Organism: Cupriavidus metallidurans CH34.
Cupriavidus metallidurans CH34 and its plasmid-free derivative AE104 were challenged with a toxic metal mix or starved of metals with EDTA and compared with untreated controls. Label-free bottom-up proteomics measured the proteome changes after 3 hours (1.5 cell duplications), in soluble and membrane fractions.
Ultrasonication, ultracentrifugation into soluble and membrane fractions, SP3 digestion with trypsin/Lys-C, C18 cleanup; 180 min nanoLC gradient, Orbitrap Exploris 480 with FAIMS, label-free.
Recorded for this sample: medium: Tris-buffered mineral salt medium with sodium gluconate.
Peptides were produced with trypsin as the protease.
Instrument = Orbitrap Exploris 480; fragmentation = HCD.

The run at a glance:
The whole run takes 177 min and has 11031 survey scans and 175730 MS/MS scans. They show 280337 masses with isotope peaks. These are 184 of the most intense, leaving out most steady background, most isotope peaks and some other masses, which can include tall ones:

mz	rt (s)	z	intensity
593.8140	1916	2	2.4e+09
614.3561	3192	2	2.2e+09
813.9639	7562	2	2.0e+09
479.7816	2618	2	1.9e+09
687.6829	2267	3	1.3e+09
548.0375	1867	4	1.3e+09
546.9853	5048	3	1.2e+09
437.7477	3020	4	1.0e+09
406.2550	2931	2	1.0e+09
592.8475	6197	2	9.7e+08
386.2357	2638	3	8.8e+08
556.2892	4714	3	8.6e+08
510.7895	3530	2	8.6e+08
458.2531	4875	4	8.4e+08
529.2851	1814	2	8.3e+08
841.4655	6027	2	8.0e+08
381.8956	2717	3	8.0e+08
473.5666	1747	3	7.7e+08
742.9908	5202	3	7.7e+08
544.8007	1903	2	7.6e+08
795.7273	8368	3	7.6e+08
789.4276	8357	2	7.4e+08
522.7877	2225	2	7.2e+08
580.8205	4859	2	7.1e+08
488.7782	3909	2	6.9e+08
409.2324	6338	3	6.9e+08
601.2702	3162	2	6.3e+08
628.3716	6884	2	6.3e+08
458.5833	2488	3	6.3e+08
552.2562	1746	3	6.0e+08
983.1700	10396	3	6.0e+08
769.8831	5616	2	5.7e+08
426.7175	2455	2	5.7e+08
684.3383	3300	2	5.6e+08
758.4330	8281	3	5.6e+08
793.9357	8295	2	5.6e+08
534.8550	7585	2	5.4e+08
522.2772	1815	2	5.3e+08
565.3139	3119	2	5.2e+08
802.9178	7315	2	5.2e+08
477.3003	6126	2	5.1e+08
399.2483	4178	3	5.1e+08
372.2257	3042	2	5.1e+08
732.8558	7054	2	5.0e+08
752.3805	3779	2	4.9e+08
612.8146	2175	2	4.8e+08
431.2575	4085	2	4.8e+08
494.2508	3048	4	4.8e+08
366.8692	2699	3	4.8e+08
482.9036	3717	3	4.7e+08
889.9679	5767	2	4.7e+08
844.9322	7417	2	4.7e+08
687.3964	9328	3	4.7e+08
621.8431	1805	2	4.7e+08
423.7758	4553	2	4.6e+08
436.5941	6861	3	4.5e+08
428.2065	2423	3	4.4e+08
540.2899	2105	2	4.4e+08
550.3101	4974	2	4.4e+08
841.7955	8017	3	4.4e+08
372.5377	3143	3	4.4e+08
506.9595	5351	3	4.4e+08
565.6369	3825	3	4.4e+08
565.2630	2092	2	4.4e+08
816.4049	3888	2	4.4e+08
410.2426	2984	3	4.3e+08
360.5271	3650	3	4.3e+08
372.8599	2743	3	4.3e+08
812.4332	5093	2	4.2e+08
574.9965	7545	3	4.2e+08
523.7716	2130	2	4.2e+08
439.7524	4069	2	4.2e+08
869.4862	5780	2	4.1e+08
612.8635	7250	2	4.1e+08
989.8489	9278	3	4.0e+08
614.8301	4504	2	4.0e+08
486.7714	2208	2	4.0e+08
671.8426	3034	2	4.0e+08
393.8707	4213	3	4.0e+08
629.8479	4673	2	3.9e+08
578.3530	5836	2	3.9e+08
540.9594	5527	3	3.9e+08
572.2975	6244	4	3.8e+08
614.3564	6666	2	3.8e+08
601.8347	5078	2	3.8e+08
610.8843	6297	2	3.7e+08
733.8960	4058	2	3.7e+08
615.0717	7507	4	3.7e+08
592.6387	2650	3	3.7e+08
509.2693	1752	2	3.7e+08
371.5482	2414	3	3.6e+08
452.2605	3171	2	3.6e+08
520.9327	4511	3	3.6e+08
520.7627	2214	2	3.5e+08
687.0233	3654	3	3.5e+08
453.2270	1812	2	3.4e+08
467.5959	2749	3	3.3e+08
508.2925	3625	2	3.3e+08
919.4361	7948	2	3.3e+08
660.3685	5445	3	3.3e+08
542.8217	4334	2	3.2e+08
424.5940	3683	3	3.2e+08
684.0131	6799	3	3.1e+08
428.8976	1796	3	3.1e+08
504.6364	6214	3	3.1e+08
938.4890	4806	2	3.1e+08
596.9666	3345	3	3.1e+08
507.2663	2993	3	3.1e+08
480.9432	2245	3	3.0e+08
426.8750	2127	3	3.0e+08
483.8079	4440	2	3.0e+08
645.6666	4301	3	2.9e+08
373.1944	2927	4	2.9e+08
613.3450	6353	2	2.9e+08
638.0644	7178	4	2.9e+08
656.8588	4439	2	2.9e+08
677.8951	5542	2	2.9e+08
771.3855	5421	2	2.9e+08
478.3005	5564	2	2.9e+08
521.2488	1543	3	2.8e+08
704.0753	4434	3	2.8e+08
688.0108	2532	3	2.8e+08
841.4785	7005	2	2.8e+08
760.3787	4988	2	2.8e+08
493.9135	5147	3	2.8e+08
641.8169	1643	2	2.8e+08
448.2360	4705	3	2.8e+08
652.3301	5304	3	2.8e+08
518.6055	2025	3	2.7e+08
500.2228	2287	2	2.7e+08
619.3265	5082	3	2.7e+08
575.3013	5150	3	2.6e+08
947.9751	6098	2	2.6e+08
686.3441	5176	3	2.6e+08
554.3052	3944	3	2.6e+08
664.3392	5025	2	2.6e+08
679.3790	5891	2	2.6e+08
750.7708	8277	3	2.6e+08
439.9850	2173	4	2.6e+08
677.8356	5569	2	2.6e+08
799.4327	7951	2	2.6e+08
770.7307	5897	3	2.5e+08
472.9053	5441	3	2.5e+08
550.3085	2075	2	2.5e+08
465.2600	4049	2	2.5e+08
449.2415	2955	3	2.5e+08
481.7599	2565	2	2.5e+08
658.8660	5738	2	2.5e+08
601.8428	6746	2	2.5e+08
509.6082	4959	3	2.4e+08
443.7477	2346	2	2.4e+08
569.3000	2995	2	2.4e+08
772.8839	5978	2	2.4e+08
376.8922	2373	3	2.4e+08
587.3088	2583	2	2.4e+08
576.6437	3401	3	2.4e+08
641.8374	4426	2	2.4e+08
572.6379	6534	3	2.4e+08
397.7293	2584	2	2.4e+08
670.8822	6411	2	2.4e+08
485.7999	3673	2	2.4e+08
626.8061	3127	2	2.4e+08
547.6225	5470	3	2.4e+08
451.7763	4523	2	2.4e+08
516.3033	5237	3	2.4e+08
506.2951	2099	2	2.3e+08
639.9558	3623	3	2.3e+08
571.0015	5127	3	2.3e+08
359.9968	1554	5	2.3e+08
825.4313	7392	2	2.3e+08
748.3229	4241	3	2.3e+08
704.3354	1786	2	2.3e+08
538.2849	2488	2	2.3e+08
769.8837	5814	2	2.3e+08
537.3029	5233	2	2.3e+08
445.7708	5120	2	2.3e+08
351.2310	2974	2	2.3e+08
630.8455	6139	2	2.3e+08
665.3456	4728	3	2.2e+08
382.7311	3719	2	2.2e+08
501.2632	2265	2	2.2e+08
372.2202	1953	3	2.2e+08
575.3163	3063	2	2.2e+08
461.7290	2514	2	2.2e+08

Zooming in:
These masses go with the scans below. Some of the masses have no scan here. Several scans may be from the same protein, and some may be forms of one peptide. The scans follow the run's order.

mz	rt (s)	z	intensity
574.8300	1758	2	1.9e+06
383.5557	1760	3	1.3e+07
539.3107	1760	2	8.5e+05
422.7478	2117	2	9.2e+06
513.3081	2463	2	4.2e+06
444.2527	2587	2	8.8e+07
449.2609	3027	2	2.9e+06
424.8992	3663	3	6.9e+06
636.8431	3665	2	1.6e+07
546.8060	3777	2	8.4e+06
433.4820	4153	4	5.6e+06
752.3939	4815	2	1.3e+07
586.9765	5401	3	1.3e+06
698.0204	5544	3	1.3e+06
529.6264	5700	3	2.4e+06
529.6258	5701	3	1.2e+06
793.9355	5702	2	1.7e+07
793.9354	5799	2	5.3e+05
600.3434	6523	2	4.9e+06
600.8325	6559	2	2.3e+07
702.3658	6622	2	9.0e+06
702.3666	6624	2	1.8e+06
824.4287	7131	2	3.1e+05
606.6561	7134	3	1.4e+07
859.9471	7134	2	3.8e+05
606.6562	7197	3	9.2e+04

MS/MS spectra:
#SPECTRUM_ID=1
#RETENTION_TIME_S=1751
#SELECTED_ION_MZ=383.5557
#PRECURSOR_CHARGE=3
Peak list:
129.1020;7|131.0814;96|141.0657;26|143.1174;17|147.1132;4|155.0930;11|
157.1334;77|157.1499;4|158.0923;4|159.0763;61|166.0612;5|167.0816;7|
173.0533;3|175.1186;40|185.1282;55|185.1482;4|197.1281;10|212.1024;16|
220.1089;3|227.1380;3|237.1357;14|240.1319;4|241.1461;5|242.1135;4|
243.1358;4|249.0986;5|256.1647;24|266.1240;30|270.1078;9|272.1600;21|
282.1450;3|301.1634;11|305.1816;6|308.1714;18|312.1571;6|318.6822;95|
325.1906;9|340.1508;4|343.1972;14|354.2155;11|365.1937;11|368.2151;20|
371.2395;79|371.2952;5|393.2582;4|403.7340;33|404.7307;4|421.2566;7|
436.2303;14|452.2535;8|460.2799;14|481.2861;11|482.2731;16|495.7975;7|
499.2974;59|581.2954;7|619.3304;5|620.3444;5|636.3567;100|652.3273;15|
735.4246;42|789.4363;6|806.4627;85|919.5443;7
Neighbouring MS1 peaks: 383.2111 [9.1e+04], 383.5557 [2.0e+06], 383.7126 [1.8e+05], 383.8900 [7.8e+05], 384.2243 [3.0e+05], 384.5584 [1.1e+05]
Fragment annotation: 131.0814 -> a2 | 141.0657 -> b2-18 | 157.1334 -> internal AI-28 | 158.0923 -> y1-17 | 159.0763 -> b2 | 175.1186 -> y1 | 185.1282 -> internal AI | 197.1281 -> internal PV | 212.1024 -> b3-18 | 237.1357 -> internal VH | 256.1647 -> internal AIA | 266.1240 -> internal HQ | 272.1600 -> internal SAI | 308.1714 -> internal AVH | 318.6822 -> y5(2+) | 343.1972 -> b4 | 354.2155 -> y3-17 | 365.1937 -> internal VHQ | 368.2151 -> y6(2+) | 371.2395 -> y3 | 403.7340 -> y7(2+) | 421.2566 -> internal IAVH | 436.2303 -> internal AVHQ | 460.2799 -> y8(2+) | 481.2861 -> y4-18 | 482.2731 -> y4-17 | 495.7975 -> y9(2+) | 499.2974 -> y4 | 619.3304 -> y5-17 | 636.3567 -> y5 | 735.4246 -> y6 | 789.4363 -> y7-17 | 806.4627 -> y7 | 919.5443 -> y8
Putative IDs: {"ASAIAVHQPVR": "99%"}
Source protein: Cytidylate kinase (cmk, Q1LQG9)

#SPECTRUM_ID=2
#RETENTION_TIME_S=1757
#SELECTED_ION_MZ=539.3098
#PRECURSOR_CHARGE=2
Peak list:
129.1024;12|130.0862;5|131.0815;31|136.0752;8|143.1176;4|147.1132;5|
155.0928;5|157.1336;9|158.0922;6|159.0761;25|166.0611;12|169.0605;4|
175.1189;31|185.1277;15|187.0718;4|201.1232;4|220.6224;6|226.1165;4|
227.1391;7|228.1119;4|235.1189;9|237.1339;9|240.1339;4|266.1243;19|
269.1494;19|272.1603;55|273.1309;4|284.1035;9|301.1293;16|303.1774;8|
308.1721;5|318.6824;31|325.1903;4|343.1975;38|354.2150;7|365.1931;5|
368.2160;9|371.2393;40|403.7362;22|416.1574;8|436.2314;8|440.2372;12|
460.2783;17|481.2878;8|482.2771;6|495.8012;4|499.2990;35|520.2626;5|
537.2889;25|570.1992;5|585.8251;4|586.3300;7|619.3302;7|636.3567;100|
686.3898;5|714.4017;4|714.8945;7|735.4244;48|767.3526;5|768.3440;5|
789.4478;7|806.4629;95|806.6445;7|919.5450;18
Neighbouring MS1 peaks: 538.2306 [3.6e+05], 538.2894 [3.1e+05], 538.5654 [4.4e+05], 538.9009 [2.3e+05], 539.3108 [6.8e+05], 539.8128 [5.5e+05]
Relative to scan 1, this peptide measures about 71.04 Da lighter. The two peak together, so the shorter may have broken off the longer in the ion source. Shared peaks include that scan's y5, y5(2+), y6, y6(2+), y7, y7(2+), y8 and y8(2+). Moved by the same mass: that scan's b4 to 272.1603 (b3 here).
Fragment annotation: 131.0815 -> a2 | 157.1336 -> internal AI-28 | 158.0922 -> y1-17 | 159.0761 -> b2 | 175.1189 -> y1 | 185.1277 -> internal AI | 226.1165 -> internal QP | 237.1339 -> internal VH | 266.1243 -> internal HQ | 272.1603 -> b3 | 308.1721 -> internal AVH | 318.6824 -> y5(2+) | 325.1903 -> b4-18 | 343.1975 -> b4 | 354.2150 -> y3-17 | 365.1931 -> internal VHQ | 368.2160 -> y6(2+) | 371.2393 -> y3 | 403.7362 -> y7(2+) | 436.2314 -> internal AVHQ | 460.2783 -> y8(2+) | 481.2878 -> y4-18 | 482.2771 -> y4-17 | 499.2990 -> y4 | 619.3302 -> y5-17 | 636.3567 -> y5 | 735.4244 -> y6 | 806.4629 -> y7 | 919.5450 -> y8
Putative IDs: {"SAIAVHQPVR": "99%"}
Source protein: Cytidylate kinase (cmk, Q1LQG9)

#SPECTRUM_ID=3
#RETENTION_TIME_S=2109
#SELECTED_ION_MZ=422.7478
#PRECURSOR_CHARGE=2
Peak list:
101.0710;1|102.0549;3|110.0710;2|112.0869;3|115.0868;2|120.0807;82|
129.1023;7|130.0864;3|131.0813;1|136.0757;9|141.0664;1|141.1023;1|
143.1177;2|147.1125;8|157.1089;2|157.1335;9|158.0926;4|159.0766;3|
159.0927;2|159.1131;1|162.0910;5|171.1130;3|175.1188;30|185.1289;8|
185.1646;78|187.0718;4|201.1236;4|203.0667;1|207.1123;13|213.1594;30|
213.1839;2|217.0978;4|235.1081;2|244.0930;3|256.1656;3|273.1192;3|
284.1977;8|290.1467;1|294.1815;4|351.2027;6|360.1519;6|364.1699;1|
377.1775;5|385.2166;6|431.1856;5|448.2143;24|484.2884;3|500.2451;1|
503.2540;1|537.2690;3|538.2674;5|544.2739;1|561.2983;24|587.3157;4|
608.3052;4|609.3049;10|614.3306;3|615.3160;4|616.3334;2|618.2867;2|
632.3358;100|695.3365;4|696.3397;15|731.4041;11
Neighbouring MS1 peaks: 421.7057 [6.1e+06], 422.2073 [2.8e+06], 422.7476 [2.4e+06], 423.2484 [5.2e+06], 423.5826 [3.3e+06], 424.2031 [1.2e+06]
Fragment annotation: 112.0869 -> imm. R-17 | 131.0813 -> internal AS-28 | 141.0664 -> internal AS-18 | 143.1177 -> internal VA-28 | 157.1089 -> y1-18 | 157.1335 -> internal AL-28 | 158.0926 -> y1-17 | 159.0766 -> internal AS | 171.1130 -> internal VA | 175.1188 -> y1 | 185.1289 -> internal AL | 185.1646 -> a2 | 203.0667 -> internal SD | 213.1594 -> b2 | 256.1656 -> internal ALA | 273.1192 -> y2-17 | 284.1977 -> b3 | 290.1467 -> y2 | 360.1519 -> y3-17 | 377.1775 -> y3 | 431.1856 -> y4-17 | 448.2143 -> y4 | 544.2739 -> y5-17 | 561.2983 -> y5 | 614.3306 -> y6-18 | 632.3358 -> y6 | 731.4041 -> y7
Putative IDs: {"LVALASDR": "99%"}
Source protein: Cytidylate kinase (cmk, Q1LQG9)

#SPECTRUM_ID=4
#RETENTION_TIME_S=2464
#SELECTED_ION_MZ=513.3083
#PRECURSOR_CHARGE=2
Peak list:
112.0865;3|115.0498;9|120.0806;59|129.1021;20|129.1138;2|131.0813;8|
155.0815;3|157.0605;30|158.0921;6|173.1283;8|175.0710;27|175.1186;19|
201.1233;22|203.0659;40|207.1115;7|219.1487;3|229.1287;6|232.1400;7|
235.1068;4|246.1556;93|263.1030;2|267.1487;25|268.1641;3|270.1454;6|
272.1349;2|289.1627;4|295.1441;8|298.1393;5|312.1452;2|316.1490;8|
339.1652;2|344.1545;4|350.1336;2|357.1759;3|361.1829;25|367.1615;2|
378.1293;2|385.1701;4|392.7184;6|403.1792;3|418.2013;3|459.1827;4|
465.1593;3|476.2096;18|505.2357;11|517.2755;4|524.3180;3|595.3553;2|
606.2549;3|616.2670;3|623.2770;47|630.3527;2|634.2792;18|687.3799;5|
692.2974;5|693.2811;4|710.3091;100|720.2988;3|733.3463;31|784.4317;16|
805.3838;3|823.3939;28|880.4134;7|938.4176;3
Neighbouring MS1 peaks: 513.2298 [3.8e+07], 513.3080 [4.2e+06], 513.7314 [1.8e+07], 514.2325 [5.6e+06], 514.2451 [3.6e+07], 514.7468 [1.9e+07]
Fragment annotation: 112.0865 -> imm. R-17 | 129.1138 -> imm. R | 158.0921 -> y1-17 | 175.1186 -> y1 | 232.1400 -> y2 | 392.7184 -> y8(2+) | 418.2013 -> y4 | 517.2755 -> y5 | 630.3527 -> y6 | 687.3799 -> y7 | 784.4317 -> y8
Putative IDs: {"KLPGLVADGR": "90%"}
Source protein: Cytidylate kinase (cmk, Q1LQG9)
Looks chimeric with: SDLSFDDAR (2+, m/z 513.23): 203.0659 -> b2 | 246.1556 -> y2 | 316.1490 -> b3 | 361.1829 -> y3 | 403.1792 -> b4 | 476.2096 -> y4 | 623.2770 -> y5 | 710.3091 -> y6 | 823.3939 -> y7 | 938.4176 -> y8

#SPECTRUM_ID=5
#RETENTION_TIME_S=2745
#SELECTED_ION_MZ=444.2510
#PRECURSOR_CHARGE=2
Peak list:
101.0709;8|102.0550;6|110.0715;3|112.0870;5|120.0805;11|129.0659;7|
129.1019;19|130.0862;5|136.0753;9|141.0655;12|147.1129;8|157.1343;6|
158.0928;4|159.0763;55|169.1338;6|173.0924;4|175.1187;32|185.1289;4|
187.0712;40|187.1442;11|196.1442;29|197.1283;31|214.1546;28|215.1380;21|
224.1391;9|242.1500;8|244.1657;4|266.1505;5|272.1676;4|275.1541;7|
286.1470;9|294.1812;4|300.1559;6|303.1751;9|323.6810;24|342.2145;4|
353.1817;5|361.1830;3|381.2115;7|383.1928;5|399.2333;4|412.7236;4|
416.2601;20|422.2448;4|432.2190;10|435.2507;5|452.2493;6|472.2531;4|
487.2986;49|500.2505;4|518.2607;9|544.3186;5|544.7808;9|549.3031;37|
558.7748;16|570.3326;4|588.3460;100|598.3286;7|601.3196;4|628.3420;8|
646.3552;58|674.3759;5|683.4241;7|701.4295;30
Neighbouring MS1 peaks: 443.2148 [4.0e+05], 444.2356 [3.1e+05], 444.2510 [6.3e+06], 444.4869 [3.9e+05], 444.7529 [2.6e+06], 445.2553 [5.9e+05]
Fragment annotation: 101.0709 -> imm. Q | 112.0870 -> imm. R-17 | 157.1343 -> internal AL-28 | 158.0928 -> y1-17 | 159.0763 -> a2 | 173.0924 -> internal TA | 175.1187 -> y1 | 185.1289 -> internal AL | 187.0712 -> b2 | 187.1442 -> internal LT-28 | 197.1283 -> internal LT-18 | 214.1546 -> internal LQ-28 | 215.1380 -> internal LT | 242.1500 -> internal LQ | 286.1470 -> y2-17 | 300.1559 -> b3 | 303.1751 -> y2 | 342.2145 -> y6-18(2+) | 383.1928 -> b4-18 | 399.2333 -> y3-17 | 416.2601 -> y3 | 487.2986 -> y4 | 570.3326 -> y5-18 | 588.3460 -> y5 | 683.4241 -> y6-18 | 701.4295 -> y6
Putative IDs: {"DALTALQR": "98%"}
Source protein: Cytidylate kinase (cmk, Q1LQG9)

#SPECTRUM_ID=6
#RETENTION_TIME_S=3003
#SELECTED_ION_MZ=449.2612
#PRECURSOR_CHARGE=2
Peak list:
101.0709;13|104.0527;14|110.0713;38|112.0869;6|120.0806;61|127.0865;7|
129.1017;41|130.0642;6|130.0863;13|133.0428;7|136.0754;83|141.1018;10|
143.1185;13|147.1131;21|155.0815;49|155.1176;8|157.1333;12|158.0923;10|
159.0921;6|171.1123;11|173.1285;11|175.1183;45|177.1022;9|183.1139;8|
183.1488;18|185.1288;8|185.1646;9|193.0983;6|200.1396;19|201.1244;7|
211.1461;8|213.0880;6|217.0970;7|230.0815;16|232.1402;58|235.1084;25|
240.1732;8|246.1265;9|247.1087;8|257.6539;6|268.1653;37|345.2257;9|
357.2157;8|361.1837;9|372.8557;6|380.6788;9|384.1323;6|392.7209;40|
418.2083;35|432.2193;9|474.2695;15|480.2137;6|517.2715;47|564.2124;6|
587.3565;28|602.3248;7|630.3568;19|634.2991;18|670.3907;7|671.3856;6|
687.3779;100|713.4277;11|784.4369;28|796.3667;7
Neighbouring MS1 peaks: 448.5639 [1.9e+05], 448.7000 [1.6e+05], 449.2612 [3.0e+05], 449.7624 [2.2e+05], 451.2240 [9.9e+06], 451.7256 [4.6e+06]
Against scan 4, this peptide measures about 128.09 Da lighter. The peaks in common include that scan's y1, y2, y4, y5, y6, y7, y8 and y8(2+).
Fragment annotation: 112.0869 -> imm. R-17 | 158.0923 -> y1-17 | 175.1183 -> y1 | 183.1488 -> a2 | 211.1461 -> b2 | 232.1402 -> y2 | 240.1732 -> a3 | 268.1653 -> b3 | 392.7209 -> y8(2+) | 418.2083 -> y4 | 517.2715 -> y5 | 630.3568 -> y6 | 687.3779 -> y7 | 784.4369 -> y8
Putative IDs: {"LPGLVADGR": "99%"}
Source protein: Cytidylate kinase (cmk, Q1LQG9)

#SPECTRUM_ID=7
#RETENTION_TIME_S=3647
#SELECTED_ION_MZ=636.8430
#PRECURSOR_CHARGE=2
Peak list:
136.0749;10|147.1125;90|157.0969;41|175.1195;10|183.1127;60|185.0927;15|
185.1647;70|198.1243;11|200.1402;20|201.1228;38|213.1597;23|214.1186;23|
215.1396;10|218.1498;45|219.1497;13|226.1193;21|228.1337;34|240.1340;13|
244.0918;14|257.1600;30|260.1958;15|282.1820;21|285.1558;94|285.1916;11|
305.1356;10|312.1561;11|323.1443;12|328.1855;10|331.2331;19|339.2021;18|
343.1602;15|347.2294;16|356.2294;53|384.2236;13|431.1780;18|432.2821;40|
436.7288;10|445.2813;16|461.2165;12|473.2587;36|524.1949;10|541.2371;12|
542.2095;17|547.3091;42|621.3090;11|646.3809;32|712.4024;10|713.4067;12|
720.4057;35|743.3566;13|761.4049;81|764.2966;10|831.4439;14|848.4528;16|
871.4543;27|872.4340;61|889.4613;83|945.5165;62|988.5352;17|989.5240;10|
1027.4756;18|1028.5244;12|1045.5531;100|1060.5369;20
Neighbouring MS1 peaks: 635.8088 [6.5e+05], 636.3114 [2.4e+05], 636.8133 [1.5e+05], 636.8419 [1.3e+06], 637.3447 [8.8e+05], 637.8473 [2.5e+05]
Fragment annotation: 147.1125 -> y1 | 157.0969 -> internal GV | 200.1402 -> a3 | 201.1228 -> y2-17 | 214.1186 -> internal GVG | 215.1396 -> internal TL | 218.1498 -> y2 | 228.1337 -> b3 | 244.0918 -> internal QD | 257.1600 -> a4 | 285.1558 -> b4 | 331.2331 -> y3 | 343.1602 -> internal VQD | 356.2294 -> a5 | 384.2236 -> b5 | 431.1780 -> internal DVDT | 432.2821 -> y4 | 547.3091 -> y5 | 646.3809 -> y6 | 761.4049 -> y7 | 871.4543 -> y8-18 | 872.4340 -> y8-17 | 889.4613 -> y8 | 988.5352 -> y9 | 1028.5244 -> y10-17 | 1045.5531 -> y10
Putative IDs: {"AGVGVQDVDTLAK": "99%"}
Source protein: Cytidylate kinase (cmk, Q1LQG9)
Looks chimeric with: VLDPQFQGQIK (2+, m/z 636.85): 213.1597 -> b2 | 260.1958 -> y2 | 328.1855 -> b3 | 720.4057 -> y6 | 945.5165 -> y8 | 1060.5369 -> y9

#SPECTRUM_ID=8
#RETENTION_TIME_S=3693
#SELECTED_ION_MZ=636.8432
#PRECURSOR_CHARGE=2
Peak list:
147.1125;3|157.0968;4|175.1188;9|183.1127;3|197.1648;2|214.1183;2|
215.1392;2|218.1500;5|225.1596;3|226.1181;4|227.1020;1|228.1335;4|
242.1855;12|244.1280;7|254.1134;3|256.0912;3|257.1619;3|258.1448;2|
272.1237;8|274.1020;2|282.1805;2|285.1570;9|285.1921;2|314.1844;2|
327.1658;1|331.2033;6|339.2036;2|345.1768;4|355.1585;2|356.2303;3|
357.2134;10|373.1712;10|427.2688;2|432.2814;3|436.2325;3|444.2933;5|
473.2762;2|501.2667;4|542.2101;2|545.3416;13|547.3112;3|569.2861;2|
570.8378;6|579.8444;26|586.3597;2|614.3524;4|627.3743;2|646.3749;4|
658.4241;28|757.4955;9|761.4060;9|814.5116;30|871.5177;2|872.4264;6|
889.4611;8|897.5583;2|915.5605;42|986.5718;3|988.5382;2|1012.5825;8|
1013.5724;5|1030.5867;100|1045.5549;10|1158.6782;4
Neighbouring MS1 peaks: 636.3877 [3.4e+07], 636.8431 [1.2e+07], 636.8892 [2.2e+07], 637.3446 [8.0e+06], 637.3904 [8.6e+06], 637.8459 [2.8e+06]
Same precursor as scan 7. Shared peaks include that scan's y2, y4, y5, y6, y7, y8, y9 and y10.
Fragment annotation: 147.1125 -> y1 | 218.1500 -> y2 | 228.1335 -> b3 | 257.1619 -> a4 | 285.1570 -> b4 | 432.2814 -> y4 | 436.2325 -> y8-18(2+) | 547.3112 -> y5 | 646.3749 -> y6 | 761.4060 -> y7 | 872.4264 -> y8-17 | 889.4611 -> y8 | 988.5382 -> y9 | 1045.5549 -> y10
Putative IDs: {"AGVGVQDVDTLAK": "90%"}
Source protein: Cytidylate kinase (cmk, Q1LQG9)

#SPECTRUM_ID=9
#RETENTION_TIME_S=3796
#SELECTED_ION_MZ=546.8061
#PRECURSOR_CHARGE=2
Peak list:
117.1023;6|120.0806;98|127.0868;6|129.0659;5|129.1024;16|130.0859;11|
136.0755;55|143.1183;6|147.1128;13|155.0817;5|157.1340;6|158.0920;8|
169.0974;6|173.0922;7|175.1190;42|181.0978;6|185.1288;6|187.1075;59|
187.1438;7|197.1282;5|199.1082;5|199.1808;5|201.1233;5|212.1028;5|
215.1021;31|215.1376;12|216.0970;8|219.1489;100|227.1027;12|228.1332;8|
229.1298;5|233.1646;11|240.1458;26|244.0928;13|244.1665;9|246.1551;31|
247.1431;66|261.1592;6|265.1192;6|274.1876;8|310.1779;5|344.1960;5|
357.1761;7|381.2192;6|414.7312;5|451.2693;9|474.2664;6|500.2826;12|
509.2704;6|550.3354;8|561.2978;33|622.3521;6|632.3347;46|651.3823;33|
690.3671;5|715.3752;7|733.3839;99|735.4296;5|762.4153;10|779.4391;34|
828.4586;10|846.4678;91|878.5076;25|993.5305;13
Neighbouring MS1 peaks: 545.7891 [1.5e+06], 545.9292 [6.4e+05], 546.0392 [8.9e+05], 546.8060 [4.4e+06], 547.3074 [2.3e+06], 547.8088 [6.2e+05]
Fragment annotation: 120.0806 -> imm. F | 155.0817 -> internal TA-18 | 158.0920 -> y1-17 | 169.0974 -> internal SV-18 | 173.0922 -> internal TA | 175.1190 -> y1 | 187.1075 -> internal SV | 187.1438 -> internal LT-28 | 197.1282 -> internal LT-18 | 215.1376 -> internal LT | 219.1489 -> a2 | 229.1298 -> b2-18 | 233.1646 -> internal FL-28 | 246.1551 -> y2 | 247.1431 -> b2 | 261.1592 -> internal FL | 414.7312 -> y8-18(2+) | 474.2664 -> y4 | 561.2978 -> y5 | 632.3347 -> y6 | 715.3752 -> y7-18 | 733.3839 -> y7 | 828.4586 -> y8-18 | 846.4678 -> y8 | 993.5305 -> y9
Putative IDs: {"VFLTASVEAR": "99%"}
Source protein: Cytidylate kinase (cmk, Q1LQG9)

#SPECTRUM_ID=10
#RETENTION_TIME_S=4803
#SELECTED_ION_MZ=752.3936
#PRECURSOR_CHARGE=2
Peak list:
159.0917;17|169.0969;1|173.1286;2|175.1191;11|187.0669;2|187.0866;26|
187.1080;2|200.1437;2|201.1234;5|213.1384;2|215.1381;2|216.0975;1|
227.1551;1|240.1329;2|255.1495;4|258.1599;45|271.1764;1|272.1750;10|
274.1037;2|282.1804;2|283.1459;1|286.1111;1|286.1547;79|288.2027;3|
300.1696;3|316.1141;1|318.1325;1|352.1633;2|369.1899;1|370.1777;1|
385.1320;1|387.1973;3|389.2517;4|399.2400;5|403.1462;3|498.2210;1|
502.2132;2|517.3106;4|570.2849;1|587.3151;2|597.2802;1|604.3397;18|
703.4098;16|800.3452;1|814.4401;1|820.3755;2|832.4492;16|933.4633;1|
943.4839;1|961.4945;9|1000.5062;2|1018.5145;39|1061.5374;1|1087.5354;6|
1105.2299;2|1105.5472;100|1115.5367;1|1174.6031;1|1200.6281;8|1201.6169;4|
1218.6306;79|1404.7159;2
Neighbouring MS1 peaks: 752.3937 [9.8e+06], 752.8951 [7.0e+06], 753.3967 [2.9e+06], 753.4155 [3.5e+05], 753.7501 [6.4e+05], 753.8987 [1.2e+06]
Fragment annotation: 159.0917 -> imm. W | 169.0969 -> internal VS-18 | 173.1286 -> internal LS-28 | 175.1191 -> y1 | 187.1080 -> internal VS | 201.1234 -> internal LS | 215.1381 -> internal TI | 216.0975 -> internal SQ | 258.1599 -> a2 | 271.1764 -> y2-17 | 272.1750 -> internal WL-28 | 274.1037 -> internal SGE | 286.1547 -> b2 | 288.2027 -> y2 | 300.1696 -> internal WL | 316.1141 -> internal GEE | 389.2517 -> y3 | 399.2400 -> b3 | 403.1462 -> internal SGEE | 517.3106 -> y4 | 587.3151 -> y5-17 | 604.3397 -> y5 | 703.4098 -> y6 | 814.4401 -> y7-18 | 832.4492 -> y7 | 943.4839 -> y8-18 | 961.4945 -> y8 | 1000.5062 -> y9-18 | 1018.5145 -> y9 | 1087.5354 -> y10-18 | 1105.5472 -> y10 | 1115.5367 -> b10 | 1200.6281 -> y11-18 | 1218.6306 -> y11 | 1404.7159 -> y12
Putative IDs: {"VWLSGEEVSQTIR": "99%"}
Source protein: Cytidylate kinase (cmk, Q1LQG9)

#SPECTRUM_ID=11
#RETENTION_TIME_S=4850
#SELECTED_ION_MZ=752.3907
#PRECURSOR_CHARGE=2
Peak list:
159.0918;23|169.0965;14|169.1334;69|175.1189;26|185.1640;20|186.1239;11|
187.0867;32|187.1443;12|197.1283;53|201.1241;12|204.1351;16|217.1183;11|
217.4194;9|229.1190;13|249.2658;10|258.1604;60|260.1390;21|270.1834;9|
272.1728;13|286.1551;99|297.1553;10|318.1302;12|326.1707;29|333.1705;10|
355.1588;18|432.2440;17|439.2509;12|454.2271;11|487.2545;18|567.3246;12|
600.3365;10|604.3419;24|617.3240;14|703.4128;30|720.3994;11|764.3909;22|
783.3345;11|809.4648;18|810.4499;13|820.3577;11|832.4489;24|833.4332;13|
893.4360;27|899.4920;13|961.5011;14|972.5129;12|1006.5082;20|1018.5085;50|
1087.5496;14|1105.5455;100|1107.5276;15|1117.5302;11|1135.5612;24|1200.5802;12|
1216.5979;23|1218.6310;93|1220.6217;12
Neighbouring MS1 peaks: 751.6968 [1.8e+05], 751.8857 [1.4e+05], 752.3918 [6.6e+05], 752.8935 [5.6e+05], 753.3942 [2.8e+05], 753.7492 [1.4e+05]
The same precursor as scan 10. The peaks in common include that scan's y1, y5, y6, y7, y8, y9, y10 and y11.
Fragment annotation: 159.0918 -> imm. W | 175.1189 -> y1 | 201.1241 -> internal LS | 229.1190 -> internal EV | 258.1604 -> a2 | 286.1551 -> b2 | 604.3419 -> y5 | 703.4128 -> y6 | 832.4489 -> y7 | 961.5011 -> y8 | 1018.5085 -> y9 | 1087.5496 -> y10-18 | 1105.5455 -> y10 | 1216.5979 -> b11 | 1218.6310 -> y11
Putative IDs: {"VWLSGEEVSQTIR": "99%"}
Source protein: Cytidylate kinase (cmk, Q1LQG9)

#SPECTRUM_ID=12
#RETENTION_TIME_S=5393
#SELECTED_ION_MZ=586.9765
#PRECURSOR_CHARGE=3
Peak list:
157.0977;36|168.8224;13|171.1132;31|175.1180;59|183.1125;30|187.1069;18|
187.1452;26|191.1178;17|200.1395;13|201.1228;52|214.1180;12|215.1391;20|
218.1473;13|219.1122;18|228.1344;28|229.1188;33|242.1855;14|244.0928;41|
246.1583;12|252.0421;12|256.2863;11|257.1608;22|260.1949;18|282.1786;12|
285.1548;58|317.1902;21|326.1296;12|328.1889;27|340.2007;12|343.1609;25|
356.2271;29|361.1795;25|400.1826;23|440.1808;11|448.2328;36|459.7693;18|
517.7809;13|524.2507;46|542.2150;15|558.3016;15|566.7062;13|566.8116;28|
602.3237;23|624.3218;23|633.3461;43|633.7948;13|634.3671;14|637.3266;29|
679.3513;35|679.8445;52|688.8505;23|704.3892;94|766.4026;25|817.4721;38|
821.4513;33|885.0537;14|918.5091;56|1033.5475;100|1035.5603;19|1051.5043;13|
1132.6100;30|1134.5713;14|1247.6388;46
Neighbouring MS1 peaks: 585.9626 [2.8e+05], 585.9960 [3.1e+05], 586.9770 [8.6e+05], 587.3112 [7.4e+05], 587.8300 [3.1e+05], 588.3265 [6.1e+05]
Against scan 8, the neutral mass is about 486.24 Da heavier. Recurring here: that scan's b3 and b4. Moved by the same mass: scan 8's y1 to 633.3461 (y5 here), y2 to 704.3892 (y6 here), y4 to 918.5091 (y8 here), y5 to 1033.5475 (y9 here), y6 to 1132.6100 (y10 here).
Fragment annotation: 157.0977 -> internal GV | 175.1180 -> y1 | 187.1452 -> internal TL-28 | 200.1395 -> a3 | 214.1180 -> internal GVG | 215.1391 -> internal TL | 228.1344 -> b3 | 244.0928 -> internal QD | 246.1583 -> y2 | 257.1608 -> a4 | 285.1548 -> b4 | 317.1902 -> y3 | 343.1609 -> internal VQD | 400.1826 -> internal GVQD | 448.2328 -> y4 | 459.7693 -> y8(2+) | 558.3016 -> y10-17(2+) | 566.8116 -> y10(2+) | 624.3218 -> y11(2+) | 633.3461 -> y5 | 679.3513 -> y12-18(2+) | 679.8445 -> y12-17(2+) | 704.3892 -> y6 | 766.4026 -> y14(2+) | 817.4721 -> y7 | 918.5091 -> y8 | 1033.5475 -> y9 | 1132.6100 -> y10 | 1247.6388 -> y11
Putative IDs: {"AGVGVQDVDTLAK(cam)MAAR": "90%"}
Source protein: Cytidylate kinase (cmk, Q1LQG9)

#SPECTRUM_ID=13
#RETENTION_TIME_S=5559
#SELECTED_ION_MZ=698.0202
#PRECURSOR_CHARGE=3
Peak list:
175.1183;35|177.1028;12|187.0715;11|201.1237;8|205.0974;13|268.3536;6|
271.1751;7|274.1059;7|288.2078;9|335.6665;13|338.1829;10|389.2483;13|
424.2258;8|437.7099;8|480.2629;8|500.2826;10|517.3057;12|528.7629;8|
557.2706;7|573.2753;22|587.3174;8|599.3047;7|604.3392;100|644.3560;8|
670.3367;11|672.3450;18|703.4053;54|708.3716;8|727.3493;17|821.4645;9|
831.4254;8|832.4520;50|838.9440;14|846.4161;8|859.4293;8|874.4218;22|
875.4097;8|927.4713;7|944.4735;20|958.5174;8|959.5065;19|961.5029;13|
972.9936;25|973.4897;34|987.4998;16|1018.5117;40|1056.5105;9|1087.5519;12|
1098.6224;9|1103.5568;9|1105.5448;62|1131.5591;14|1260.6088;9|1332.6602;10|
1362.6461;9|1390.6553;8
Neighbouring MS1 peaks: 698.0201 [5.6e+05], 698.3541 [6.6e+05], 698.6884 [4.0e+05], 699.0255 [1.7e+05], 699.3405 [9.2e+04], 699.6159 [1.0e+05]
Against scan 10, the neutral mass is about 588.27 Da heavier. The peaks in common include that scan's y3, y4, y5, y6, y7, y8, y9 and y10. Shifted by that mass: scan 10's b2 to 874.4218 (b7 here), b3 to 987.4998 (b8 here).
Fragment annotation: 175.1183 -> y1 | 177.1028 -> a2 | 187.0715 -> internal GE | 201.1237 -> internal LS | 205.0974 -> b2 | 271.1751 -> y2-17 | 288.2078 -> y2 | 389.2483 -> y3 | 437.7099 -> b7(2+) | 500.2826 -> y4-17 | 517.3057 -> y4 | 528.7629 -> b9-18(2+) | 557.2706 -> b10-18(2+) | 573.2753 -> b5 | 587.3174 -> y5-17 | 604.3392 -> y5 | 672.3450 -> b6 | 703.4053 -> y6 | 832.4520 -> y7 | 874.4218 -> b7 | 944.4735 -> y16(2+) | 959.5065 -> a8 | 961.5029 -> y8 | 972.9936 -> y17(2+) | 973.4897 -> y17(2+) iso1 | 987.4998 -> b8 | 1018.5117 -> y9 | 1056.5105 -> b9-18 | 1087.5519 -> y10-18 | 1103.5568 -> a10 | 1105.5448 -> y10 | 1131.5591 -> b10 | 1260.6088 -> b11
Putative IDs: {"FGPDRVW(ox)LSGEEVSQTIR": "90%"}
Source protein: Cytidylate kinase (cmk, Q1LQG9)

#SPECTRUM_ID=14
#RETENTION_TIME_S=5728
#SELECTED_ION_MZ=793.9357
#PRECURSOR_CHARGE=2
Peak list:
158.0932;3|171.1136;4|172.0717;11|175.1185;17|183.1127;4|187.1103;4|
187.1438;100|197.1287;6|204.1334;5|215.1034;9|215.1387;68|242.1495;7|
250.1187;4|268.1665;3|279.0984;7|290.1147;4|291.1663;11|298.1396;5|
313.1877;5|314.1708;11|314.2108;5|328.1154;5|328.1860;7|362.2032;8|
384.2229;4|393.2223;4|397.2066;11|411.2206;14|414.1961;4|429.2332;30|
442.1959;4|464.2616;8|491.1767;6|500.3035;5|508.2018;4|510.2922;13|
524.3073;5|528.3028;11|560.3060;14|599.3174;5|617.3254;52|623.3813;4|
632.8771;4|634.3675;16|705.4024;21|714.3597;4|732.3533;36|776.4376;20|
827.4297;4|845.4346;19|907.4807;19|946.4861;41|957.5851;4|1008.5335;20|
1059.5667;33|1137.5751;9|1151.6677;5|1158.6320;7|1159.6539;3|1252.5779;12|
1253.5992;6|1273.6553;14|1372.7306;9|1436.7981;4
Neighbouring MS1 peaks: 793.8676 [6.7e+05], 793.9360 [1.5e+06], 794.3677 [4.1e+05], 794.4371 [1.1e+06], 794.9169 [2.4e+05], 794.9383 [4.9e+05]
Fragment annotation: 187.1103 -> y2-17 | 187.1438 -> a2 | 197.1287 -> b2-18 | 204.1334 -> y2 | 215.1034 -> internal VD | 215.1387 -> b2 | 291.1663 -> y3 | 314.1708 -> internal VDV | 314.2108 -> b3 | 328.1860 -> internal IVD | 362.2032 -> y4 | 411.2206 -> b4-18 | 414.1961 -> internal PTASG | 429.2332 -> b4 | 510.2922 -> b5-18 | 528.3028 -> b5 | 560.3060 -> y6 | 599.3174 -> y7-18 | 617.3254 -> y7 | 623.3813 -> b6-18 | 732.3533 -> y8 | 827.4297 -> y9-18 | 845.4346 -> y9 | 946.4861 -> y10 | 1059.5667 -> y11 | 1158.6320 -> y12 | 1273.6553 -> y13 | 1372.7306 -> y14
Putative IDs: {"TIVDVITIDGPTASGK": "99%"}
Source protein: Cytidylate kinase (cmk, Q1LQG9)
Looks chimeric with: GNYDETMAAGIAAFR (2+, m/z 793.87): 172.0717 -> b2 | 175.1185 -> y1 | 393.2223 -> y3 | 464.2616 -> y4 | 634.3675 -> y6 | 705.4024 -> y7 | 776.4376 -> y8 | 907.4807 -> y9 | 1008.5335 -> y10 | 1137.5751 -> y11

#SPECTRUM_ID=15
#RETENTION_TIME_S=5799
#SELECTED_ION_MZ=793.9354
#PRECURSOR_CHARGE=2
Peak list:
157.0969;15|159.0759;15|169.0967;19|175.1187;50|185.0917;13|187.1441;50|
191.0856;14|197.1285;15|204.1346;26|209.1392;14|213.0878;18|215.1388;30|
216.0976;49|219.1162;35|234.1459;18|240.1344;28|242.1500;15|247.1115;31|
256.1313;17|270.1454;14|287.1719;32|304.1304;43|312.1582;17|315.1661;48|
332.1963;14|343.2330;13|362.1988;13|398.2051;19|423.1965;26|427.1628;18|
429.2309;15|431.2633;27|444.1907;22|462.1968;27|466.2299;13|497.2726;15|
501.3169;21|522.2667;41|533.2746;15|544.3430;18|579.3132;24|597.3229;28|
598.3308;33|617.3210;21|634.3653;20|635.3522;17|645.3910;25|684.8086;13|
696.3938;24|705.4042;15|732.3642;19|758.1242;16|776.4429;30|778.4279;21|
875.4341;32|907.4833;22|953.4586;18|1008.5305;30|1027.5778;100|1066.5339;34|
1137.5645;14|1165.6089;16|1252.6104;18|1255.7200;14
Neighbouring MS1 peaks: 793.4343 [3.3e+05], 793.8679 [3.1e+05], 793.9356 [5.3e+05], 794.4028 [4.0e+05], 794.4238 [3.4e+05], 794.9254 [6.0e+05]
Same precursor as scan 14. The peaks in common include scan 14's b2, b4, y2, y4, y7 and y8.
Fragment annotation: 187.1441 -> a2 | 197.1285 -> b2-18 | 204.1346 -> y2 | 215.1388 -> b2 | 362.1988 -> y4 | 429.2309 -> b4 | 617.3210 -> y7 | 732.3642 -> y8 | 1027.5778 -> b10
Putative IDs: {"TIVDVITIDGPTASGK": "90%"}
Source protein: Cytidylate kinase (cmk, Q1LQG9)

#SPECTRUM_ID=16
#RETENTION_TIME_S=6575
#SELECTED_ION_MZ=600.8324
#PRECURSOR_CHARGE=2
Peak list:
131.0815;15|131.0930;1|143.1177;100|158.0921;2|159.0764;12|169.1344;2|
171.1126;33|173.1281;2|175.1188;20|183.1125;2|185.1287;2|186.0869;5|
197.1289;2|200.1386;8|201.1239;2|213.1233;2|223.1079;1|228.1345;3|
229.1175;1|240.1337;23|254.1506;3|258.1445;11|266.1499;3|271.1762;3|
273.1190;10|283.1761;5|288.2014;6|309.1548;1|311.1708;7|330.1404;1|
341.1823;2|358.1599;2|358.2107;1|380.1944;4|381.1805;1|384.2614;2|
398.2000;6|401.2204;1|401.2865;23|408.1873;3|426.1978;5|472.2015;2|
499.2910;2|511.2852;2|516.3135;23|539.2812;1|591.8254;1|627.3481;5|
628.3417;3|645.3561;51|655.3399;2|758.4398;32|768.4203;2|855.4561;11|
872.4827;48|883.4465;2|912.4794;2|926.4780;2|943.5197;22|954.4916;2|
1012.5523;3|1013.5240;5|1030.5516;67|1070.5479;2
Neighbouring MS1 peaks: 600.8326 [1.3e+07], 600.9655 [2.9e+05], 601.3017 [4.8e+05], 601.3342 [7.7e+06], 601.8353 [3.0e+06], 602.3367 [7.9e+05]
Fragment annotation: 131.0815 -> internal SA-28 | 143.1177 -> a2 | 158.0921 -> y1-17 | 159.0764 -> internal SA | 171.1126 -> b2 | 173.1281 -> internal IS-28 | 175.1188 -> y1 | 183.1125 -> internal IS-18 | 186.0869 -> internal AN | 200.1386 -> internal NI-28 | 201.1239 -> internal IS | 228.1345 -> internal NI | 229.1175 -> internal DL | 240.1337 -> b3-18 | 258.1445 -> b3 | 271.1762 -> y2-17 | 273.1190 -> internal SAN | 288.2014 -> y2 | 311.1708 -> b4-18 | 358.1599 -> internal IED | 384.2614 -> y3-17 | 401.2865 -> y3 | 426.1978 -> b5-17 | 472.2015 -> internal NIED | 499.2910 -> y4-17 | 516.3135 -> y4 | 539.2812 -> b6-17 | 591.8254 -> p-18(2+) | 627.3481 -> y5-18 | 645.3561 -> y5 | 758.4398 -> y6 | 855.4561 -> y7-17 | 872.4827 -> y7 | 943.5197 -> y8 | 1013.5240 -> y9-17 | 1030.5516 -> y9
Putative IDs: {"GISANIEDLLR": "99%"}
Source protein: Cytidylate kinase (cmk, Q1LQG9)

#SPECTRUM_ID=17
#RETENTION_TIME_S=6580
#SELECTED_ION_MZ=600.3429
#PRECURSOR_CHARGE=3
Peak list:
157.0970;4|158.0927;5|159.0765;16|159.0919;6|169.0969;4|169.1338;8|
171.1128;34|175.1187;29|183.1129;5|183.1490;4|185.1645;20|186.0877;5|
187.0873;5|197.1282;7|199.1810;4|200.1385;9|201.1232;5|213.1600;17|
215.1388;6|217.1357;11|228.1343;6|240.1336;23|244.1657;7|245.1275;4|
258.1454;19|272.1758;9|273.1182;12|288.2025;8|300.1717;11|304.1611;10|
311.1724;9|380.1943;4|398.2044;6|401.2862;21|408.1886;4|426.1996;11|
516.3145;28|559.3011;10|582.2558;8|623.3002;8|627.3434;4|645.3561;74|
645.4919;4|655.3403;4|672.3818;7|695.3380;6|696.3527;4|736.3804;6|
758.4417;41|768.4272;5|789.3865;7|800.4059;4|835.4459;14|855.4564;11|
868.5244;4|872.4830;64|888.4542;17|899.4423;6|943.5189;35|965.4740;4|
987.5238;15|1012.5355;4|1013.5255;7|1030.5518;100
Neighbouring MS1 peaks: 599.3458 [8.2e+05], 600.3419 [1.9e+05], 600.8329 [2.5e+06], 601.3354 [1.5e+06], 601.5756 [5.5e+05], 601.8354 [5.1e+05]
Fragment annotation: 158.0927 -> y1-17 | 159.0765 -> internal SA | 171.1128 -> internal GI | 175.1187 -> y1 | 183.1129 -> internal IS-18 | 186.0877 -> internal AN | 200.1385 -> internal NI-28 | 201.1232 -> internal IS | 228.1343 -> internal NI | 240.1336 -> internal GIS-18 | 258.1454 -> internal GIS | 273.1182 -> internal SAN | 288.2025 -> y2 | 401.2862 -> y3 | 516.3145 -> y4 | 627.3434 -> y5-18 | 645.3561 -> y5 | 758.4417 -> y6 | 855.4564 -> y7-17 | 872.4830 -> y7 | 943.5189 -> y8 | 1012.5355 -> y9-18 | 1013.5255 -> y9-17 | 1030.5518 -> y9
Putative IDs: {"QLIDKGISANIEDLLR selected as M+1": "99%"}
Source protein: Cytidylate kinase (cmk, Q1LQG9)

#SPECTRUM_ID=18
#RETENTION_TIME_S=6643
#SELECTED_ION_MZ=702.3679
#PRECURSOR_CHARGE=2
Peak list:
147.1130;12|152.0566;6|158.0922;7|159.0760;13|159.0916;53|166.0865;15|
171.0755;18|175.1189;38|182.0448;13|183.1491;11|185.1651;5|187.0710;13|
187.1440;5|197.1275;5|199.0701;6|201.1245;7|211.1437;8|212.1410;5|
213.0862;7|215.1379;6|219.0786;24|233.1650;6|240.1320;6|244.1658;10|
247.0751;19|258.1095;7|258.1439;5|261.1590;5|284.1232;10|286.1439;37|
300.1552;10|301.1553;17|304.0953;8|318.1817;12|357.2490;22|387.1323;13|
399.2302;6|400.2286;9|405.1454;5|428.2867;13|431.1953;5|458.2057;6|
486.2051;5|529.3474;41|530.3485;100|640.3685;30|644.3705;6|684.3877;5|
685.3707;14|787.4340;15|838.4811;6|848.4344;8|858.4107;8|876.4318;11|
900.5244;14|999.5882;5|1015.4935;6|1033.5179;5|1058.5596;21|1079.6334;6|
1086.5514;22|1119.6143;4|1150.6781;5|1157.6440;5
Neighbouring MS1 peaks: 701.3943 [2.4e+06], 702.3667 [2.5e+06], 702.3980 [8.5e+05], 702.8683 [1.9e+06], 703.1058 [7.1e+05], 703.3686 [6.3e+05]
Fragment annotation: 147.1130 -> y1 | 219.0786 -> a2 | 247.0751 -> b2 | 258.1439 -> internal GTV | 284.1232 -> internal PDA | 304.0953 -> b3 | 357.2490 -> y3 | 387.1323 -> b4-18 | 405.1454 -> b4 | 428.2867 -> y4 | 431.1953 -> internal FPDA | 486.2051 -> b5-18 | 640.3685 -> y6 | 787.4340 -> y7 | 900.5244 -> y8 | 999.5882 -> y9 | 1157.6440 -> y11
Putative IDs: {"DMGTVIFPDAPLK": "99%"}
Source protein: Cytidylate kinase (cmk, Q1LQG9)

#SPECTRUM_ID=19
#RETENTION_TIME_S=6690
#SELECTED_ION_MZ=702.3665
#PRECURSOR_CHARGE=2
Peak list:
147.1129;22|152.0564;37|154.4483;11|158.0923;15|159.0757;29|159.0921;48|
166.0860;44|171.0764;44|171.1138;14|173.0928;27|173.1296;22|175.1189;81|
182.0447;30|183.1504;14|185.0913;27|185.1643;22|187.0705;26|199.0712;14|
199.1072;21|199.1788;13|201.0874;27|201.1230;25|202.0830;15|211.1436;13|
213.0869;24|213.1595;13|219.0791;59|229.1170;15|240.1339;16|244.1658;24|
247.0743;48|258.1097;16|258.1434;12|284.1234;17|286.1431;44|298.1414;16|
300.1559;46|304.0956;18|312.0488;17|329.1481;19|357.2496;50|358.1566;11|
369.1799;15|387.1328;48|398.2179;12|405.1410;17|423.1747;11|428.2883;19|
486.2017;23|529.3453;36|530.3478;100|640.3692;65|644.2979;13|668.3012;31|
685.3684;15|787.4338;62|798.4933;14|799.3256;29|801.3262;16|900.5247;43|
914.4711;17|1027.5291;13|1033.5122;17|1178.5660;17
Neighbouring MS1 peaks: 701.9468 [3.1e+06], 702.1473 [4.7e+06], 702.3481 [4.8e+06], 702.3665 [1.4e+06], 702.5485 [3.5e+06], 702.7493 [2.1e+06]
The same precursor as scan 18. The peaks in common include scan 18's b3, b4, y1, y3, y4, y6, y7 and y8.
Fragment annotation: 147.1129 -> y1 | 219.0791 -> a2 | 240.1339 -> internal GTV-18 | 247.0743 -> b2 | 258.1434 -> internal GTV | 284.1234 -> internal PDA | 304.0956 -> b3 | 357.2496 -> y3 | 387.1328 -> b4-18 | 405.1410 -> b4 | 428.2883 -> y4 | 486.2017 -> b5-18 | 640.3692 -> y6 | 787.4338 -> y7 | 900.5247 -> y8
Putative IDs: {"DMGTVIFPDAPLK": "99%"}
Source protein: Cytidylate kinase (cmk, Q1LQG9)

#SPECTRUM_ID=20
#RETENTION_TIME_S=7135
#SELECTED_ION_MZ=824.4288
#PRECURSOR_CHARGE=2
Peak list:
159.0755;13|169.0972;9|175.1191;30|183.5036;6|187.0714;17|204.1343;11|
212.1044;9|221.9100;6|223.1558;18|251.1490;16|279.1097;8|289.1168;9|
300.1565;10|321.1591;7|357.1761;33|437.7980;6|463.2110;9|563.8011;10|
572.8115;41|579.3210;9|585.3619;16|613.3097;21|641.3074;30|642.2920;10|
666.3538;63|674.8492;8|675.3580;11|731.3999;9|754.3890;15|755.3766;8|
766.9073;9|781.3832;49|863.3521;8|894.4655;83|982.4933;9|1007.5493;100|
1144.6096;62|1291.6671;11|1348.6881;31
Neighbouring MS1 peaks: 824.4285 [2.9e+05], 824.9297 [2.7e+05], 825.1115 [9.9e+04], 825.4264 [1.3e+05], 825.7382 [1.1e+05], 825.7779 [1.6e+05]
Fragment annotation: 159.0755 -> a2 | 175.1191 -> y1 | 187.0714 -> b2 | 223.1558 -> internal HL-28 | 251.1490 -> internal HL | 300.1565 -> b3 | 321.1591 -> y2-17 | 357.1761 -> b4 | 563.8011 -> y10-18(2+) | 572.8115 -> y10(2+) | 579.3210 -> y5 | 613.3097 -> a6 | 641.3074 -> b6 | 666.3538 -> y6 | 674.8492 -> y12(2+) | 731.3999 -> y13(2+) | 754.3890 -> b7 | 766.9073 -> y14(2+) | 781.3832 -> y7 | 894.4655 -> y8 | 982.4933 -> b9 | 1007.5493 -> y9 | 1144.6096 -> y10 | 1291.6671 -> y11 | 1348.6881 -> y12
Putative IDs: {"DALGFHLLDSGALYR": "99%"}
Source protein: Cytidylate kinase (cmk, Q1LQG9)

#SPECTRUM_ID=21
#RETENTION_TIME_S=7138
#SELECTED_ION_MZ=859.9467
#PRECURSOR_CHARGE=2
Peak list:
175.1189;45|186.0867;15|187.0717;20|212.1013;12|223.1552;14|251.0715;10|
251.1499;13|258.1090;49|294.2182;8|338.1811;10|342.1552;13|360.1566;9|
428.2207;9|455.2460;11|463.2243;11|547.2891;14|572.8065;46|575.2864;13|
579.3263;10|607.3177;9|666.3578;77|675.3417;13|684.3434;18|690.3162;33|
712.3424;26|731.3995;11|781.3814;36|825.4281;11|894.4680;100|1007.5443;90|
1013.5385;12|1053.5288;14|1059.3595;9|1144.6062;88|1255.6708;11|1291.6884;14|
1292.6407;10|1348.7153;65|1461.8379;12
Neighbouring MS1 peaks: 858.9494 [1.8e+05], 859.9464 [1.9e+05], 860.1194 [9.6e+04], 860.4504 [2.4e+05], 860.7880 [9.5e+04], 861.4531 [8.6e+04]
Compared with scan 20, this peptide measures about 71.04 Da heavier. Shared peaks include scan 20's y7, y8, y9, y10, y10(2+), y11, y12 and y13(2+). Moved by the same mass: scan 20's b2 to 258.1090 (b3 here), b4 to 428.2207 (b5 here), b6 to 712.3424 (b7 here), b7 to 825.4281 (b8 here), b9 to 1053.5288 (b10 here).
Fragment annotation: 175.1189 -> y1 | 187.0717 -> b2 | 223.1552 -> internal HL-28 | 251.1499 -> internal HL | 258.1090 -> b3 | 338.1811 -> y2 | 342.1552 -> internal GFH | 428.2207 -> b5 | 547.2891 -> a6 | 572.8065 -> y10(2+) | 575.2864 -> b6 | 579.3263 -> y5 | 666.3578 -> y6 | 684.3434 -> a7 | 712.3424 -> b7 | 731.3995 -> y13(2+) | 781.3814 -> y7 | 825.4281 -> b8 | 894.4680 -> y8 | 1007.5443 -> y9 | 1053.5288 -> b10 | 1144.6062 -> y10 | 1291.6884 -> y11 | 1348.7153 -> y12
Putative IDs: {"ADALGFHLLDSGALYR": "99%"}
Source protein: Cytidylate kinase (cmk, Q1LQG9)

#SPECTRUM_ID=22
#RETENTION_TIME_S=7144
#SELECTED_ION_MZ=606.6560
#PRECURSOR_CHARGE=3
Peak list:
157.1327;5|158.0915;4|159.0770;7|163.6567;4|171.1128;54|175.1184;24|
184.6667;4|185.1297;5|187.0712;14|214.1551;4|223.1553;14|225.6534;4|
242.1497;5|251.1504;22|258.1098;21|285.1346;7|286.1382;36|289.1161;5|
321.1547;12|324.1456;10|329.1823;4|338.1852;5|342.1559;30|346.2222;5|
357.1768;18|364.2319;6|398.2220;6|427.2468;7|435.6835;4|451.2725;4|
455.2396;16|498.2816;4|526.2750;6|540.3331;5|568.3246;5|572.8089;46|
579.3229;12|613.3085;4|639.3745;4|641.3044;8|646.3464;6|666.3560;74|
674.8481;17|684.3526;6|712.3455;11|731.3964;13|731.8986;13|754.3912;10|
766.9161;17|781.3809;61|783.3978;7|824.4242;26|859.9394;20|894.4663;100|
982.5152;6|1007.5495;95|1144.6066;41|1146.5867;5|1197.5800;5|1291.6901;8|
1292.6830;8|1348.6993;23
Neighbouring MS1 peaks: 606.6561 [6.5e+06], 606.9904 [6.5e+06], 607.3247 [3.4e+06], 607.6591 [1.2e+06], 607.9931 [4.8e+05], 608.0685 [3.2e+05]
Compared with scan 21, this peptide measures about 99.07 Da heavier. The two peak together, so the shorter may have broken off the longer in the ion source. The peaks in common include that scan's y7, y8, y9, y10, y10(2+), y11, y12 and y13(2+). Shifted by that mass: that scan's b2 to 286.1382 (b3 here), b3 to 357.1768 (b4 here).
Fragment annotation: 157.1327 -> internal AL-28 | 158.0915 -> y1-17 | 159.0770 -> internal AD-28 | 171.1128 -> b2 | 175.1184 -> y1 | 185.1297 -> internal AL | 187.0712 -> internal AD | 223.1553 -> internal HL-28 | 242.1497 -> internal ALG | 251.1504 -> internal HL | 258.1098 -> internal ADA | 285.1346 -> internal FH | 286.1382 -> b3 | 321.1547 -> y2-17 | 329.1823 -> a4 | 338.1852 -> y2 | 342.1559 -> internal GFH | 357.1768 -> b4 | 364.2319 -> internal HLL | 451.2725 -> y3 | 455.2396 -> internal LGFH | 572.8089 -> y10(2+) | 579.3229 -> y5 | 646.3464 -> y11(2+) | 666.3560 -> y6 | 674.8481 -> y12(2+) | 684.3526 -> b14(2+) | 731.3964 -> y13(2+) | 731.8986 -> b15-18(2+) | 766.9161 -> y14(2+) | 781.3809 -> y7 | 824.4242 -> y15(2+) | 859.9394 -> y16(2+) | 894.4663 -> y8 | 1007.5495 -> y9 | 1144.6066 -> y10 | 1291.6901 -> y11 | 1292.6830 -> y11 iso1 | 1348.6993 -> y12
Putative IDs: {"VADALGFHLLDSGALYR": "99%"}
Source protein: Cytidylate kinase (cmk, Q1LQG9)

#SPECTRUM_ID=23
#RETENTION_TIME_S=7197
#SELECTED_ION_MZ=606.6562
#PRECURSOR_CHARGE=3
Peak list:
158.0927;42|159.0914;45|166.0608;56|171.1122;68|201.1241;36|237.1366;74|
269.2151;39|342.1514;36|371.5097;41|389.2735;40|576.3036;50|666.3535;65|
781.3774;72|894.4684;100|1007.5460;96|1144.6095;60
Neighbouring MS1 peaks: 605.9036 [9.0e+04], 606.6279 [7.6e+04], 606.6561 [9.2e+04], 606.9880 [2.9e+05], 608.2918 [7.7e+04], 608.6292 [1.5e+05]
Same precursor as scan 22. Recurring here: scan 22's b2, y6, y7, y8, y9 and y10.
Fragment annotation: 158.0927 -> y1-17 | 171.1122 -> b2 | 666.3535 -> y6 | 781.3774 -> y7 | 894.4684 -> y8 | 1007.5460 -> y9 | 1144.6095 -> y10
Putative IDs: {"VADALGFHLLDSGALYR": "90%"}
Source protein: Cytidylate kinase (cmk, Q1LQG9)

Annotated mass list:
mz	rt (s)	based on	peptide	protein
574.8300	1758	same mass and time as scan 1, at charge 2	ASAIAVHQPVR	cmk
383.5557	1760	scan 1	ASAIAVHQPVR	cmk
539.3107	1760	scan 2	SAIAVHQPVR	cmk
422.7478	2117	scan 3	LVALASDR	cmk
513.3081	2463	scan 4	KLPGLVADGR	cmk
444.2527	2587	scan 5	DALTALQR	cmk
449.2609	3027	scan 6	LPGLVADGR	cmk
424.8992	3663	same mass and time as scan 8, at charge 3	AGVGVQDVDTLAK	cmk
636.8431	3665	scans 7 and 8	AGVGVQDVDTLAK	cmk
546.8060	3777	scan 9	VFLTASVEAR	cmk
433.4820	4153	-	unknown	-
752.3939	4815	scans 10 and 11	VWLSGEEVSQTIR	cmk
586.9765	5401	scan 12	AGVGVQDVDTLAK(cam)MAAR	cmk
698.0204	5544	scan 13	FGPDRVW(ox)LSGEEVSQTIR	cmk
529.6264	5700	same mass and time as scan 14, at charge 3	TIVDVITIDGPTASGK	cmk
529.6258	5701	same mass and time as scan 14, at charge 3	TIVDVITIDGPTASGK	cmk
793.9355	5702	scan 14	TIVDVITIDGPTASGK	cmk
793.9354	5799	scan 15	TIVDVITIDGPTASGK	cmk
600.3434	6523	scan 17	QLIDKGISANIEDLLR selected as M+1	cmk
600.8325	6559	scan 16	GISANIEDLLR	cmk
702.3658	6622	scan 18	DMGTVIFPDAPLK	cmk
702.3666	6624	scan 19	DMGTVIFPDAPLK	cmk
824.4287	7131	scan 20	DALGFHLLDSGALYR	cmk
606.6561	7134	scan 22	VADALGFHLLDSGALYR	cmk
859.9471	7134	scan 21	ADALGFHLLDSGALYR	cmk
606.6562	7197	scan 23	VADALGFHLLDSGALYR	cmk

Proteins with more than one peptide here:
- Scans 1, 2, 3, 4, 5, 6, 7, 8, 9, 10, 11, 12, 13, 14, 15, 16, 17, 18, 19, 20, 21, 22 and 23: 18 peptides of Cytidylate kinase (cmk, Q1LQG9). These scans cover residues 2-17, 24-65, 70-87, 95-113, 117-149 and 156-171 of its 219 residues.